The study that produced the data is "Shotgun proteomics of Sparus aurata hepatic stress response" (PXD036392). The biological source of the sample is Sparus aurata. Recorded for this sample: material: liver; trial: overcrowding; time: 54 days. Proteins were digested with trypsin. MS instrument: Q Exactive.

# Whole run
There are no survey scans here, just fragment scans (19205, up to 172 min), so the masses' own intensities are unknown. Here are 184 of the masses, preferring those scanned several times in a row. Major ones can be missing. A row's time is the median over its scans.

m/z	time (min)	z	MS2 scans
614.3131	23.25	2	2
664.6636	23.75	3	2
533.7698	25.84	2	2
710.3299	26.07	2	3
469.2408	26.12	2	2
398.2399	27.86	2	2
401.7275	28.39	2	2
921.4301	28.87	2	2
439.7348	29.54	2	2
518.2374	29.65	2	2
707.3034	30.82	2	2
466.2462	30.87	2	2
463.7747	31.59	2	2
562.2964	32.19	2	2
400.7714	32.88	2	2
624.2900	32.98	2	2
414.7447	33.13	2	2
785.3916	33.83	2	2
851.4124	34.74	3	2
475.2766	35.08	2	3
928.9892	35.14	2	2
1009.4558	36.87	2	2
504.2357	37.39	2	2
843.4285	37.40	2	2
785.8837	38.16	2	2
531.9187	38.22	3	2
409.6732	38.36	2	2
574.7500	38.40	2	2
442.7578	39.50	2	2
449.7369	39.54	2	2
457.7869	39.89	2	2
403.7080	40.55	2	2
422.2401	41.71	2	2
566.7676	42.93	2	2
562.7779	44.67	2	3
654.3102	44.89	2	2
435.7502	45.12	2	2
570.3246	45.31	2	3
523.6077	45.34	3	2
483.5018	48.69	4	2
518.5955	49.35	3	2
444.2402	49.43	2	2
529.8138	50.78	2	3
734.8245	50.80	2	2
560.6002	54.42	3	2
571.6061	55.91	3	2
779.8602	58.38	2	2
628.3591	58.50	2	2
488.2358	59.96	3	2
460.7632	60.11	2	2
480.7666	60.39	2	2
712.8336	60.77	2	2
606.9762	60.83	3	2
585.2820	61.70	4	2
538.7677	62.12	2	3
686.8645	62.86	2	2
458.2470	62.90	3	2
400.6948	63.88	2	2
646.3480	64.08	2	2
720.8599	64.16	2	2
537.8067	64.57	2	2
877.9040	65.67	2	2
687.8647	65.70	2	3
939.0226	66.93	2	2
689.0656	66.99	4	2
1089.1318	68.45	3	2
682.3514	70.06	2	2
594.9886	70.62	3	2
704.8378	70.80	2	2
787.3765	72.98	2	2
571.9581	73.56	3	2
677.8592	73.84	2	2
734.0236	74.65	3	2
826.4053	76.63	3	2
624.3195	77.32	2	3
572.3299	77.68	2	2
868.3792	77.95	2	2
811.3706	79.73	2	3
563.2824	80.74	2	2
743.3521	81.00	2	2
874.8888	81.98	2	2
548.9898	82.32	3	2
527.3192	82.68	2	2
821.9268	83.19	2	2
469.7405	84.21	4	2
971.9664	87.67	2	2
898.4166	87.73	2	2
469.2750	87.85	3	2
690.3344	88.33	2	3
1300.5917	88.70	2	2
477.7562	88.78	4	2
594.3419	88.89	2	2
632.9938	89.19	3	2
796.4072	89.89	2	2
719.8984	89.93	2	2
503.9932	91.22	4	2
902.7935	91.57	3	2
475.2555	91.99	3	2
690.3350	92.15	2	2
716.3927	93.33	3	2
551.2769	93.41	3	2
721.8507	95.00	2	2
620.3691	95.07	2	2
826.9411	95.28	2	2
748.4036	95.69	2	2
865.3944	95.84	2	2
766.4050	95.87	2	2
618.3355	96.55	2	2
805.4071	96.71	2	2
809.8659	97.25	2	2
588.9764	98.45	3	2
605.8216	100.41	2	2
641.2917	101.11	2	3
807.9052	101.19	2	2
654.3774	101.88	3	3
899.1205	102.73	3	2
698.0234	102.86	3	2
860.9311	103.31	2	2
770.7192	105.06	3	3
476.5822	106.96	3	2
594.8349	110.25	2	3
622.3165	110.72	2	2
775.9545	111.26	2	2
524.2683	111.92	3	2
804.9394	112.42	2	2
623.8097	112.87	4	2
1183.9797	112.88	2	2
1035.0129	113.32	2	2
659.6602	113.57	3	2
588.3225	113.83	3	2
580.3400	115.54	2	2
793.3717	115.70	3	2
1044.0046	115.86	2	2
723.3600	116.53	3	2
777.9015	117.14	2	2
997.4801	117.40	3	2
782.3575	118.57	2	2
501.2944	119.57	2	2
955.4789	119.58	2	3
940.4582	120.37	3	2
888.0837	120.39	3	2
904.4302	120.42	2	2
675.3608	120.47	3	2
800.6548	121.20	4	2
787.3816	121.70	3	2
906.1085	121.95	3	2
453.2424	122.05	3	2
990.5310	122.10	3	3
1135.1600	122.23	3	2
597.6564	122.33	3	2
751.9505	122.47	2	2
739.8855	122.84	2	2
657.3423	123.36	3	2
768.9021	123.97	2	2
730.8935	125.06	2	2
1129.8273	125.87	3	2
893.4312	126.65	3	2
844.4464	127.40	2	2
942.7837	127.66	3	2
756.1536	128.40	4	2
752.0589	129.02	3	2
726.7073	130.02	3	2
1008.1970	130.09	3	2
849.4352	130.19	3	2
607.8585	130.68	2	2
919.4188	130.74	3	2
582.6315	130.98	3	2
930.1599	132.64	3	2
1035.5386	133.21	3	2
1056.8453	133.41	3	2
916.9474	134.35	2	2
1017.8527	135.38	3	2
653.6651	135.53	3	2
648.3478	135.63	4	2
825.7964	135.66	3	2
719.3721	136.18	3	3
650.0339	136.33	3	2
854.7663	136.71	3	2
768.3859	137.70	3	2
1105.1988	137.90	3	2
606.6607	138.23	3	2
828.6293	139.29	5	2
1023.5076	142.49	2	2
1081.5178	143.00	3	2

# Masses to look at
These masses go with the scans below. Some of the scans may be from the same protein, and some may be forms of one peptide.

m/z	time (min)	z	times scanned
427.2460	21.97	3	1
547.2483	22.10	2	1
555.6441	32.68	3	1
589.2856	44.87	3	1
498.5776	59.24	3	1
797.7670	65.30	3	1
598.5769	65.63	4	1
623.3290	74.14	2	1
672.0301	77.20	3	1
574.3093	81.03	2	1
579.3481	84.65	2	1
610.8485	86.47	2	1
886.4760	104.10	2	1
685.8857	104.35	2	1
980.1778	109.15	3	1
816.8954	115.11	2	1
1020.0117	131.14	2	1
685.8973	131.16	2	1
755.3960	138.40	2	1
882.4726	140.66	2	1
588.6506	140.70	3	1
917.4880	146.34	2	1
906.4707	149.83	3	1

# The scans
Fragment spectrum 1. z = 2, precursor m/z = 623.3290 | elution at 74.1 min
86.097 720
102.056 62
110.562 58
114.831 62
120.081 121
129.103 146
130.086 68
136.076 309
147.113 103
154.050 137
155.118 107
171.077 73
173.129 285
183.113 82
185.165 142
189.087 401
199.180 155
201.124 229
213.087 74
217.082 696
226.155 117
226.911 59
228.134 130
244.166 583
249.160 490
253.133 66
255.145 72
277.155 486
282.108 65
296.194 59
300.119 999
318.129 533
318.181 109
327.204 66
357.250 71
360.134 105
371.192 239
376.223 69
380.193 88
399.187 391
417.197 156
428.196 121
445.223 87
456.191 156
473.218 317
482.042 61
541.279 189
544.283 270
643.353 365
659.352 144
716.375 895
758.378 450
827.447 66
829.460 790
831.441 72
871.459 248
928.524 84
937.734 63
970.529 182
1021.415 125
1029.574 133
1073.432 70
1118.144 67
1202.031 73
Fragment assignments:
- y1 +K, 147.113
- y2 +P, 244.166
- y3 +L, 357.250
- y6 +GMN, 659.352
- y7 +G, 716.375
- y8 +I, 829.460
- y9 +V, 928.524
- y10 +T, 1029.574
- b2 +SE, 217.082
- b3 +T, 318.129
- b4 +V, 417.197
- y1-H2O, 129.103
- y1-NH3, 130.086
- y2-H2O, 226.155
- b3-H2O, 300.119
- b4-H2O, 399.187
- a2, 189.087
- int TV-CO, 173.129
- int TV-H2O, 183.113
- int TV, 201.124
- int NL, 228.134
- int VIGG, 327.204
- int GGMN, 360.134
- Imm-L/I, 86.097
- Imm-E, 102.056
Likeliest peptide: SETVIGGMNLPK, very strong, 99%
From: Aldo-keto reductase family 7, member A3 (aflatoxin aldehyde reductase) (AKR7L, A0A671VY32)

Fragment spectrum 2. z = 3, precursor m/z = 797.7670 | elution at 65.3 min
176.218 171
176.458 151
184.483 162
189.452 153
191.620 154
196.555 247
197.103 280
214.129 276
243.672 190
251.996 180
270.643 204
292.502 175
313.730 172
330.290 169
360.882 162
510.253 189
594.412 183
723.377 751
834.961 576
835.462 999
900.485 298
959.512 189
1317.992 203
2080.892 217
Fragment assignments:
- y8, 900.485
- y15^2+, 834.961
- b2 +GR, 214.129
- b7, 723.377
- b2-NH3, 197.103
- b10-NH3, 959.512
- int PPLSD, 510.253
- y15^2+ M+1, 835.462
Likeliest peptide: GRPPLSDPGVPVYRPATLNTQR, weak, 60%
From: Choline dehydrogenase (CHDH, A0A671YNX8), if the peptide is right

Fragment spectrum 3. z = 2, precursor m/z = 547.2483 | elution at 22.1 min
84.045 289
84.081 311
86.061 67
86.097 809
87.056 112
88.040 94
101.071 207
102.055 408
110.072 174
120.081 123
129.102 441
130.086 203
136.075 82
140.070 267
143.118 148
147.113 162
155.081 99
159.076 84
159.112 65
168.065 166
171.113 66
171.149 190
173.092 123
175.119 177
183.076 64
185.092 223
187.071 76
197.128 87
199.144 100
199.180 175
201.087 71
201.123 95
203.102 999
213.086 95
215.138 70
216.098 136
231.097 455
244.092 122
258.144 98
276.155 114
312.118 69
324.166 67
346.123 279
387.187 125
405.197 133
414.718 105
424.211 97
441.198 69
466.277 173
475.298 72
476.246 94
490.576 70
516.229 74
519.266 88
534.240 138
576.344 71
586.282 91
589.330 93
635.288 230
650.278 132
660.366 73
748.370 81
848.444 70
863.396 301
Fragment assignments:
- y1 +K, 147.113
- y2 +E, 276.155
- y3 +E, 405.197
- y7, 863.396
- b2 +TE, 231.097
- y1-H2O, 129.102
- y1-NH3, 130.086
- y2-H2O, 258.144
- y3-H2O, 387.187
- b2-H2O, 213.086
- a2, 203.102
- int SEE, 346.123
- Imm-E-H2O, 84.045
- Imm-K-NH3, 84.081
- Imm-L/I, 86.097
- Imm-E, 102.055
Likeliest peptide: TEEELSEEK, very strong, 98%
From: Uncharacterized LOC115571939 (LOC115571939, A0A671WYR0)
Probable second peptide in the scan: NESTAIETAR (2+), giving y1 175.119, b2 244.092, y4 476.246, y5 589.330, y6 660.366, y8 848.444

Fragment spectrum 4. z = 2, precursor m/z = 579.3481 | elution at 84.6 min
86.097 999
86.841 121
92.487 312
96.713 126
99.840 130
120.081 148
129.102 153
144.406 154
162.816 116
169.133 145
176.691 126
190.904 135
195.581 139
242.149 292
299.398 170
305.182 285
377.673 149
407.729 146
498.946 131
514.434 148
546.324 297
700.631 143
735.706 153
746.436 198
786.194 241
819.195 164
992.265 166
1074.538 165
Fragment assignments:
- y3 +TGK, 305.182
- y6 +AGL, 546.324
- y8 +TV, 746.436
- b3 +AGI, 242.149
- y1-H2O, 129.102
- Imm-L/I, 86.097
Likeliest peptide: AGIAVTVAGLTGK, strong, 90%
From: protein deglycase (PARK7, A0A671VZE2)

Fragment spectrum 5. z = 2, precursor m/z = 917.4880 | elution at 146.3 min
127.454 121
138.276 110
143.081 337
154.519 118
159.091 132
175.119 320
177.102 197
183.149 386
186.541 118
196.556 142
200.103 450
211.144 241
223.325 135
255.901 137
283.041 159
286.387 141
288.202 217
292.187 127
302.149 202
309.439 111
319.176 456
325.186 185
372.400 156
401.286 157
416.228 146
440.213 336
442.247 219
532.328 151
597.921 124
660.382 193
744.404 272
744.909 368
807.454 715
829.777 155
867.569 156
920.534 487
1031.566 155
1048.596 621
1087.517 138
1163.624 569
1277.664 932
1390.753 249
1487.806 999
Fragment assignments:
- y1 +R, 175.119
- y2 +I, 288.202
- y3 +I, 401.286
- y4 +M, 532.328
- y5 +Q, 660.382
- y6 +F, 807.454
- y7 +L, 920.534
- y8 +Q, 1048.596
- y9 +D, 1163.624
- y10 +N, 1277.664
- y11 +L, 1390.753
- y12 +P, 1487.806
- y12^2+, 744.404
- b2 +AA, 143.081
- b3 +G, 200.103
- y8-NH3, 1031.566
- int PL-CO, 183.149
- int PL, 211.144
- int GFP, 302.149
- int PLN, 325.186
- int PLND, 440.213
- y12^2+ M+1, 744.909
Likeliest peptide: AAGFPLNDQLFQMIIR, very strong, 99%
From: Calpain small 1a (capns1a, U5YQT2)

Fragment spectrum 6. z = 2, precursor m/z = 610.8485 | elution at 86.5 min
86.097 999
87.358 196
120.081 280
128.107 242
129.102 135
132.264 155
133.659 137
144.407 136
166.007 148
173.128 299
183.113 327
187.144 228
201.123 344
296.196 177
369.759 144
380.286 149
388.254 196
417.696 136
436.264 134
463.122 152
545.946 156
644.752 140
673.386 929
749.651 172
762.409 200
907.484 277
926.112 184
Fragment assignments:
- y3 +LQK, 388.254
- y6 +PST, 673.386
- y8 +SF, 907.484
- b2 +VT, 201.123
- y1-H2O, 129.102
- b2-H2O, 183.113
- b3-H2O, 296.196
- a2, 173.128
- Imm-L/I, 86.097
- Imm-F, 120.081
Likeliest peptide: VTLSFPSTLQK, strong, 90%
From: Aminopeptidase (NPEPPS, A0A671TTU8)

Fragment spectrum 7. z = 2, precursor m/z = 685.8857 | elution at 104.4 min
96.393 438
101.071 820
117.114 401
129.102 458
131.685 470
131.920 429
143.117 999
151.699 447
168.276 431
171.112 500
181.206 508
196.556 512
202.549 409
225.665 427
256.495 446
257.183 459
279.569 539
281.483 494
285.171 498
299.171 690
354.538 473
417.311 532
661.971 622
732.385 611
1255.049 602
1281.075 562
Fragment assignments:
- y7, 732.385
- b2 +GL, 171.112
- b3 +Q, 299.171
- y1-H2O, 129.102
- a2, 143.117
- Imm-Q, 101.071
Likeliest peptide: GLQINLSEALQGK, strong, 90%
From: Aspartyl beta-hydroxylase/Triadin domain-containing protein (A0A671XW91)

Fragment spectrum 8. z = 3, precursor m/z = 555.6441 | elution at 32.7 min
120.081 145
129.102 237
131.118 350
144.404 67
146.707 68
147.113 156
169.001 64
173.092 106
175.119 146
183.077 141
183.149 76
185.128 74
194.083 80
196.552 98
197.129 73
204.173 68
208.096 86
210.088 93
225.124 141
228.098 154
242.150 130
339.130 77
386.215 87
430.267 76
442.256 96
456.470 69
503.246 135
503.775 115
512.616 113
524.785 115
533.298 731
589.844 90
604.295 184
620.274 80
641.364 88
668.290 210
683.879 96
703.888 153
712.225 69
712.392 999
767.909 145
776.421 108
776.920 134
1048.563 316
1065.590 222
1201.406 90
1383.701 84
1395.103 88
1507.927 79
Fragment assignments:
- y1 +R, 175.119
- y3 +PN, 386.215
- y9, 1065.590
- y9^2+, 533.298
- y10^2+ +I, 589.844
- y12^2+ +ST, 683.879
- y13^2+ +G, 712.392
- y14^2+ +Q, 776.421
- b2 +IQ, 242.150
- y9-NH3, 1048.563
- y9-NH3^2+, 524.785
- y14-NH3^2+, 767.909
- b2-NH3, 225.124
- y14^2+ M+1, 776.920
Likeliest peptide: IQGSTIPINQARPNR, very strong, 99%
From: Aldehyde dehydrogenase 1 family member L1 (ALDH1L1, A0A671UEE5)

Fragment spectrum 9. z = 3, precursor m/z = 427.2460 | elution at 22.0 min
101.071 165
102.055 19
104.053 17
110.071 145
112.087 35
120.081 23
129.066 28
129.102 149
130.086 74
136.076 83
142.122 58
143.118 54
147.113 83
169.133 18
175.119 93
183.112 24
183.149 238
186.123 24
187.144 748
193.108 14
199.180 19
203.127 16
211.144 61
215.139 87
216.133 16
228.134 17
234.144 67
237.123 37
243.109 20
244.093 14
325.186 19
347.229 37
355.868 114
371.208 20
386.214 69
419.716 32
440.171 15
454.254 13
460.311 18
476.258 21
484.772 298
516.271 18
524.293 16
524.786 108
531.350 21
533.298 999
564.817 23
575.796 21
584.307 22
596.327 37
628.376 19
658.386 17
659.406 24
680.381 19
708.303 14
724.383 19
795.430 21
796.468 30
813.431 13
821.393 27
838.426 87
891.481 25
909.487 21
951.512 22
Compared with scan 8, this peptide measures about 385.19 Da lighter. Recurring here: scan 8's y1, y3 and y9^2+.
Fragment assignments:
- y1 +R, 175.119
- y3 +PN, 386.214
- y6^2+ +QAR, 371.208
- y8^2+ +IN, 484.772
- y9^2+ +P, 533.298
- y9^3+, 355.868
- b2 +TI, 215.139
- y5-NH3, 596.327
- y6-NH3, 724.383
- y7-NH3, 838.426
- y7-NH3^2+, 419.716
- y8-NH3, 951.512
- y8-NH3^2+, 476.258
- y9-NH3^2+, 524.786
- a2, 187.144
- int IP-CO, 183.149
- int IP, 211.144
- int NQ, 243.109
- int PIN, 325.186
- int PINQAR, 680.381
- Imm-Q, 101.071
- Imm-R-NH3, 112.087
Likeliest peptide: TIPINQARPNR, very strong, 99%
From: Aldehyde dehydrogenase 1 family member L1 (ALDH1L1, A0A671UEE5)
Probable second peptide in the scan: LNEQHQAILSK (3+), giving y1 147.113, b2 228.134, y2 234.144, y3 347.229, y4 460.311, y5 531.350, y6 659.406, y7 796.468, b7 821.393

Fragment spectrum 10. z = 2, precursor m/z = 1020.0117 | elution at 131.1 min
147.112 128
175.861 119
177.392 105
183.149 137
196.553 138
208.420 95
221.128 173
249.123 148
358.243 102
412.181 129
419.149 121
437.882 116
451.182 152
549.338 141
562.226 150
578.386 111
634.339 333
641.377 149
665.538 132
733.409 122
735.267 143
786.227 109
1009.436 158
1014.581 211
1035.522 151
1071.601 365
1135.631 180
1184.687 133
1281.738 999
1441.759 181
Fragment assignments:
- y1 +K, 147.112
- y6, 634.339
- y7 +V, 733.409
- y10 +PAL, 1014.581
- y11 +G, 1071.601
- y12 +L, 1184.687
- y13 +P, 1281.738
- y13^2+, 641.377
- y14 +C[Carbamidomethyl], 1441.759
- b2 +TF, 249.123
- b4 +DS, 451.182
- a2, 221.128
- int PLGPAL, 549.338
Likeliest peptide: TFDSFC[Carbamidomethyl]PLGPALVTTDAVK, very strong, 99%
From: Fumarylacetoacetate hydrolase domain containing 2A (FAHD2A, A0A671U587)

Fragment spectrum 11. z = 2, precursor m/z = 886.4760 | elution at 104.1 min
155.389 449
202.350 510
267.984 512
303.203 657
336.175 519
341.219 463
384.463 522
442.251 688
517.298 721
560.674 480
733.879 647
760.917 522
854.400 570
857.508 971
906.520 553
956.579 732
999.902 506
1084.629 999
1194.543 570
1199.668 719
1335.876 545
Fragment assignments:
- y3 +GVK, 303.203
- y5 +VD, 517.298
- y8 +QLV, 857.508
- y9 +V, 956.579
- y10 +Q, 1084.629
- y11 +D, 1199.668
- int VQL, 341.219
Likeliest peptide: LGSSEVDQVQLVVDGVK, strong, 90%
From: creatine kinase (ckmb, A0A671U9N8)

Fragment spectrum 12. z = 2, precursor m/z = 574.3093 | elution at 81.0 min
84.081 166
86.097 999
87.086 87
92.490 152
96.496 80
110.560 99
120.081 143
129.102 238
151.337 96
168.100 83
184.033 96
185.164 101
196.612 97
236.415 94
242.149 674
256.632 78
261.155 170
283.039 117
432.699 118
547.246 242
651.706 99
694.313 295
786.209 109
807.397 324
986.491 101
Fragment assignments:
- y2 +NK, 261.155
- y5 +GND, 547.246
- y6 +F, 694.313
- y7 +L, 807.397
- b3 +AGL, 242.149
- y1-H2O, 129.102
- Imm-K-NH3, 84.081
- Imm-L/I, 86.097
- Imm-F, 120.081
Likeliest peptide: AGLVLFGNDNK, very strong, 99%
From: Aldehyde dehydrogenase 1 family member L1 (ALDH1L1, A0A671UEE5)

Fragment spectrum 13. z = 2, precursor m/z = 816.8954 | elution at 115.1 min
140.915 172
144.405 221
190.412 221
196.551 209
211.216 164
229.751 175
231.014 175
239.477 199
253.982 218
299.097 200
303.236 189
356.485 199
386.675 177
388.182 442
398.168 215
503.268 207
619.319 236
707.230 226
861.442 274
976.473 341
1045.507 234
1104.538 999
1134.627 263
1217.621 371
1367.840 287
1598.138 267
Fragment assignments:
- y5, 619.319
- y7 +EL, 861.442
- y8 +D, 976.473
- y10 +GA, 1104.538
- y11 +I, 1217.621
- b4-H2O, 299.097
- b5-H2O, 398.168
Likeliest peptide: DGSGVIGADELPEAFR, strong, 90%
From: Calpain small 1a (capns1a, U5YQT2)

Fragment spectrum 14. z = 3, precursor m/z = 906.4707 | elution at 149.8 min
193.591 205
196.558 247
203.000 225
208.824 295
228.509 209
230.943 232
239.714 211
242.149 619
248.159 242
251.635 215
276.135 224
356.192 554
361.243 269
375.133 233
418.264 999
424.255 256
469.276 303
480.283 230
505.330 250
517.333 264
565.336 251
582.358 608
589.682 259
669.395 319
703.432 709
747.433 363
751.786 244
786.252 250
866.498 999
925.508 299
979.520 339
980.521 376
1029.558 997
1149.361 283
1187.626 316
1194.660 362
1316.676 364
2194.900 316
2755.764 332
Fragment assignments:
- y2 +TK, 248.159
- y3 +L, 361.243
- y4 +G, 418.264
- y5 +V, 517.333
- y7 +SV, 703.432
- y8 +Y, 866.498
- y9 +Y, 1029.558
- y11 +SA, 1187.626
- y12 +E, 1316.676
- b2 +LQ, 242.149
- b3 +N, 356.192
- b4 +L, 469.276
- b5 +L, 582.358
- b6 +S, 669.395
- b8 +QQ, 925.508
- b5-NH3, 565.336
- int QF, 276.135
Likeliest peptide: LQNLLSQQFTDLESAYYSVVGLTK, very strong, 99%
From: Dolichyl-diphosphooligosaccharide--protein glycosyltransferase subunit 2 (RPN2, A0A671Z421)

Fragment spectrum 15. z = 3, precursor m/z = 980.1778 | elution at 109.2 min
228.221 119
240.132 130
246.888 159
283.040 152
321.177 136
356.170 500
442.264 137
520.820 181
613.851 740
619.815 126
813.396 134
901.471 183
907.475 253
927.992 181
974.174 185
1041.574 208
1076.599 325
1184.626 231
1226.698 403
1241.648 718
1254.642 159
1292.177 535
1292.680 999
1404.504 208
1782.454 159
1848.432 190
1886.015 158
Fragment assignments:
- y9^2+, 520.820
- y11 +GE, 1226.698
- y11^2+, 613.851
- y17^2+, 927.992
- y20^2+ +ALL, 1076.599
- y22^2+ +SE, 1184.626
- y23^2+ +N, 1241.648
- y24^2+ +T, 1292.177
- y25^3+ +H, 907.475
- b3 +FAH, 356.170
- precursor-H2O^3+, 974.174
- int LLQS, 442.264
- y24^2+ M+1, 1292.680
Likeliest peptide: FAHTNSEALLQSQGIDGEGVVLFRPPR, strong, 90%
From: Protein disulfide-isomerase (PDIA3, A0A671XUZ4)

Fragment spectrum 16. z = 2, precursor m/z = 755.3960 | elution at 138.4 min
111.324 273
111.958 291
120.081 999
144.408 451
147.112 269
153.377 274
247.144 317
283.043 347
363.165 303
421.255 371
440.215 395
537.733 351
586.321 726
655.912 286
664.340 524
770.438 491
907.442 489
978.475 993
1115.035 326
Fragment assignments:
- y3 +VFR, 421.255
- y6 +GAD, 664.340
- y8 +GW, 907.442
- y9 +A, 978.475
- b2 +VF, 247.144
- Imm-F, 120.081
Likeliest peptide: VFTAIAGWGADVFR, strong, 90%
From: Aquaporin 7 (AQP7B, A0A671TZU2)

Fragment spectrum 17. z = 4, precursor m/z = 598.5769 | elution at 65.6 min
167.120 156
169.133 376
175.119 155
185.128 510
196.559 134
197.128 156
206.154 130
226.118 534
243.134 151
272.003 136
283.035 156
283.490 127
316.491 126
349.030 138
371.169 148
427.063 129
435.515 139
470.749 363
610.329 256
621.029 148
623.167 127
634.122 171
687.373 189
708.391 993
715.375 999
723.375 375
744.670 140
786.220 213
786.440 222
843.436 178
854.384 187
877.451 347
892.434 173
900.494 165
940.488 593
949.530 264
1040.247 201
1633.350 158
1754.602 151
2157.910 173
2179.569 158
Fragment assignments:
- y1 +R, 175.119
- y8, 900.494
- y10^2+ +YR, 610.329
- y12^2+ +PV, 708.391
- y14^2+ +GV, 786.440
- b7, 723.375
- b9 +PG, 877.451
- y6-NH3, 715.375
Likeliest peptide: GRPPLSDPGVPVYRPATLNTQR, strong, 90%
From: Choline dehydrogenase (CHDH, A0A671YNX8)

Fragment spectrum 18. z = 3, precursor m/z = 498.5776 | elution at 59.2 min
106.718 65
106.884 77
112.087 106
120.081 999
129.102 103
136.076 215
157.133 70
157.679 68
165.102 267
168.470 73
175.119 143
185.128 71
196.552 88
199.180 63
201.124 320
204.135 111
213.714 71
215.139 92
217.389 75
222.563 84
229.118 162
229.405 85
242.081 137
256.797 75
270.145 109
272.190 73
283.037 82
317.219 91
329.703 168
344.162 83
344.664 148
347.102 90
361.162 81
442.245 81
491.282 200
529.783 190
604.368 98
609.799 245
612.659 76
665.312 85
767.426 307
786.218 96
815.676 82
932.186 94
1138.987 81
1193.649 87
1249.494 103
Fragment assignments:
- y1 +R, 175.119
- y4^2+ +VLR, 272.190
- y5^2+ +D, 329.703
- y9^2+, 529.783
- y10^2+ +C[Carbamidomethyl], 609.799
- y11-NH3^2+, 665.312
- int C[Carbamidomethyl]GE, 347.102
- Imm-R-NH3, 112.087
- Imm-F, 120.081
Likeliest peptide: FQC[Carbamidomethyl]GEVDDVLRR, strong, 90%
From: Aldehyde dehydrogenase 1 family member L1 (ALDH1L1, A0A671UEE5)

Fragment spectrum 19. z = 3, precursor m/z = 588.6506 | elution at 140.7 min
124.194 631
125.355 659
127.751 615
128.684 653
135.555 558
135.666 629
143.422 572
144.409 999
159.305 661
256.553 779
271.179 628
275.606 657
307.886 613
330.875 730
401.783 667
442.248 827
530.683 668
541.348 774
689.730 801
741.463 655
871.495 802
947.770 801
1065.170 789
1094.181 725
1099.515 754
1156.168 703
Fragment assignments:
- y5, 541.348
- y5^2+, 271.179
- y7 +SL, 741.463
Likeliest peptide: IQYSSAMLESLLPGVR, weak, 60%
From: Aminopeptidase (NPEPPS, A0A671TTU8), if the peptide is right

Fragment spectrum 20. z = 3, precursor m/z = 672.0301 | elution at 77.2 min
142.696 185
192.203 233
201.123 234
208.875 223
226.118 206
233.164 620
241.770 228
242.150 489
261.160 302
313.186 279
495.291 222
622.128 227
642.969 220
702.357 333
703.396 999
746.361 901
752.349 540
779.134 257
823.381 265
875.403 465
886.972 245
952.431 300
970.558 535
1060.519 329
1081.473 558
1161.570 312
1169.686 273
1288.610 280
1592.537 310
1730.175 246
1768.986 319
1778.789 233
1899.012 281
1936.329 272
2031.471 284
Fragment assignments:
- y6, 746.361
- y7 +E, 875.403
- y9 +GK, 1060.519
- y10 +T, 1161.570
- y17^2+, 886.972
- b3 +AGI, 242.150
- b4 +A, 313.186
- b6-H2O, 495.291
Likeliest peptide: AGIAVTVAGLTGKEPVQC[Carbamidomethyl]SR, strong, 90%
From: protein deglycase (PARK7, A0A671VZE2)

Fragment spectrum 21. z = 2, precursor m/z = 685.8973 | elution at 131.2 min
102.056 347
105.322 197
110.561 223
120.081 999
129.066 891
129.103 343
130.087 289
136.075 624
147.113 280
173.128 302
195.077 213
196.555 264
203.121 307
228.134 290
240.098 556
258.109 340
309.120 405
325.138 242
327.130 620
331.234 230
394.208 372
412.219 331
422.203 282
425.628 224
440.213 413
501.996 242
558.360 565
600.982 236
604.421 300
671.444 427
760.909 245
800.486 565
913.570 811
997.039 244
Fragment assignments:
- y1 +K, 147.113
- y3 +LA, 331.234
- y6 +GGL, 558.360
- y7 +L, 671.444
- y8 +E, 800.486
- y9 +L, 913.570
- b2 +EQ, 258.109
- y1-H2O, 129.103
- y1-NH3, 130.087
- b2-H2O, 240.098
- b3-H2O, 327.130
- b4-H2O, 440.213
- a1, 102.056
- int LGG, 228.134
Likeliest peptide: EQSILELGGLLAK, very strong, 99%
From: a variant or close relative of Proteasome 26S subunit, non-ATPase 11b (PSMD11, A0A671XNT5)

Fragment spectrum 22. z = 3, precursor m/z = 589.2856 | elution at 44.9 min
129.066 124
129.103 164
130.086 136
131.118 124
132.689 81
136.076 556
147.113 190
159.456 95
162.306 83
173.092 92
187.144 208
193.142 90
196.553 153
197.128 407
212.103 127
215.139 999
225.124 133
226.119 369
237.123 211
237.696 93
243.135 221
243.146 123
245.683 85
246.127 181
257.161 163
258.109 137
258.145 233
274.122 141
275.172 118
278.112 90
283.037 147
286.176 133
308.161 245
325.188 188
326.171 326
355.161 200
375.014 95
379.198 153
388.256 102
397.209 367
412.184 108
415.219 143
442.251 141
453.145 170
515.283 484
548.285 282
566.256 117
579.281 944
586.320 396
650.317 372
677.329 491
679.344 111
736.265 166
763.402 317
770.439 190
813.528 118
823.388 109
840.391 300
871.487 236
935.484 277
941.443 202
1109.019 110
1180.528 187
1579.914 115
Fragment assignments:
- y1 +K, 147.113
- y2 +Q, 275.172
- y3 +I, 388.256
- y4 +C[Carbamidomethyl], 548.285
- y5 +E, 677.329
- y6 +Y, 840.391
- y7 +T, 941.443
- b2 +IT, 215.139
- y1-H2O, 129.103
- y1-NH3, 130.086
- y2-H2O, 257.161
- y2-NH3, 258.145
- y6-NH3^2+, 412.184
- y10-H2O, 1180.528
- b2-H2O, 197.128
- b3-H2O, 325.188
- b3-NH3, 326.171
- b6-H2O, 679.344
- a2, 187.144
- int EGA, 258.109
- int PQE, 355.161
- int YEC[Carbamidomethyl], 453.145
- Imm-Y, 136.076
Likeliest peptide: ITQPQEGATYEC[Carbamidomethyl]IQK, very strong, 99%
From: Aldehyde dehydrogenase 1 family member L1 (ALDH1L1, A0A671UEE5)

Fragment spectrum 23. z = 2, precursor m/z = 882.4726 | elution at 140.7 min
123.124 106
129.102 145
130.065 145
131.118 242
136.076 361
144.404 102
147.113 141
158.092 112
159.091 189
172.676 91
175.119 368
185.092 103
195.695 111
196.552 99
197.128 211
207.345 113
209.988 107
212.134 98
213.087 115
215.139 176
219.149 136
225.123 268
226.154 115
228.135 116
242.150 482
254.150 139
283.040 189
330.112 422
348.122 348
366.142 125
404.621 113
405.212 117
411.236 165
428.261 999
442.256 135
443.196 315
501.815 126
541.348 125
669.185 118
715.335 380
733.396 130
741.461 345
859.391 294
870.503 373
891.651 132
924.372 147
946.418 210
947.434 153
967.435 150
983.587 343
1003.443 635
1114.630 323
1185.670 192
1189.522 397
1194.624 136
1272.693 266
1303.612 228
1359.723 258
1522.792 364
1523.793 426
Fragment assignments:
- y1 +R, 175.119
- y4 +PGV, 428.261
- y5 +L, 541.348
- y7 +SL, 741.461
- y8 +E, 870.503
- y9 +L, 983.587
- y10 +M, 1114.630
- y11 +A, 1185.670
- y12 +S, 1272.693
- y13 +S, 1359.723
- y14 +Y, 1522.792
- b2 +IQ, 242.150
- b3 +Y, 405.212
- y1-NH3, 158.092
- y4-NH3, 411.236
- b2-NH3, 225.123
- int PGV, 254.150
- Imm-Y, 136.076
- y14 M+1, 1523.793
Likeliest peptide: IQYSSAMLESLLPGVR, very strong, 99%
From: Aminopeptidase (NPEPPS, A0A671TTU8)
Probable second peptide in the scan: DMTLLWGSGSPPC[Carbamidomethyl]WR (2+), giving b3 348.122, y5 715.335, y7 859.391, y8 946.418, y9 1003.443, y10 1189.522

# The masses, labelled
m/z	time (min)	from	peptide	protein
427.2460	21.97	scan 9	TIPINQARPNR	ALDH1L1
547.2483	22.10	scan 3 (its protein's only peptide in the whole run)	TEEELSEEK	Uncharacterized LOC115571939 (A0A671WYR0) (rests on one peptide)
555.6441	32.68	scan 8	IQGSTIPINQARPNR	ALDH1L1
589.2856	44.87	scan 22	ITQPQEGATYEC[Carbamidomethyl]IQK	ALDH1L1
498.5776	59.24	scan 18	FQC[Carbamidomethyl]GEVDDVLRR	ALDH1L1
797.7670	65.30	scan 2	GRPPLSDPGVPVYRPATLNTQR (uncertain)	CHDH, if the peptide is right
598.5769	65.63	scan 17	GRPPLSDPGVPVYRPATLNTQR	CHDH
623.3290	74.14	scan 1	SETVIGGMNLPK	AKR7L
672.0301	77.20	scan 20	AGIAVTVAGLTGKEPVQC[Carbamidomethyl]SR	PARK7
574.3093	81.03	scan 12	AGLVLFGNDNK	ALDH1L1
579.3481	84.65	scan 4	AGIAVTVAGLTGK	PARK7
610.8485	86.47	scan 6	VTLSFPSTLQK	NPEPPS
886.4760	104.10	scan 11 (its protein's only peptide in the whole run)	LGSSEVDQVQLVVDGVK	ckmb (rests on one peptide)
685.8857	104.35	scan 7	GLQINLSEALQGK	Aspartyl beta-hydroxylase/Triadin domain-containing protein (A0A671XW91)
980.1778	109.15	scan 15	FAHTNSEALLQSQGIDGEGVVLFRPPR	PDIA3
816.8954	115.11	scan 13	DGSGVIGADELPEAFR	capns1a
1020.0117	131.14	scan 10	TFDSFC[Carbamidomethyl]PLGPALVTTDAVK	FAHD2A
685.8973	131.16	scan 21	EQSILELGGLLAK	a variant or close relative of PSMD11
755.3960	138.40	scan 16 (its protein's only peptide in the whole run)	VFTAIAGWGADVFR	AQP7B (rests on one peptide)
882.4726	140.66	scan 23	IQYSSAMLESLLPGVR	NPEPPS
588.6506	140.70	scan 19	IQYSSAMLESLLPGVR (uncertain)	NPEPPS, if the peptide is right
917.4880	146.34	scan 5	AAGFPLNDQLFQMIIR	capns1a
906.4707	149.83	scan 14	LQNLLSQQFTDLESAYYSVVGLTK	RPN2

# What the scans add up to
- Scans 4 and 20: 2 peptides of protein deglycase (PARK7, A0A671VZE2). These scans cover residues 29-48 of its 189 residues.
- Scans 5 and 13: 2 peptides of Calpain small 1a (capns1a, U5YQT2). These scans cover residues 132-163 of its 216 residues.
- Scans 6 and 23: 2 peptides of Aminopeptidase (NPEPPS, A0A671TTU8). These scans cover residues 151-161 and 613-628 of its 939 residues. Scan 19 may belong here too.
- Scans 8, 9, 12, 18 and 22: 5 peptides of Aldehyde dehydrogenase 1 family member L1 (ALDH1L1, A0A671UEE5). These scans cover residues 211-225, 295-305, 588-602 and 863-874 of its 950 residues.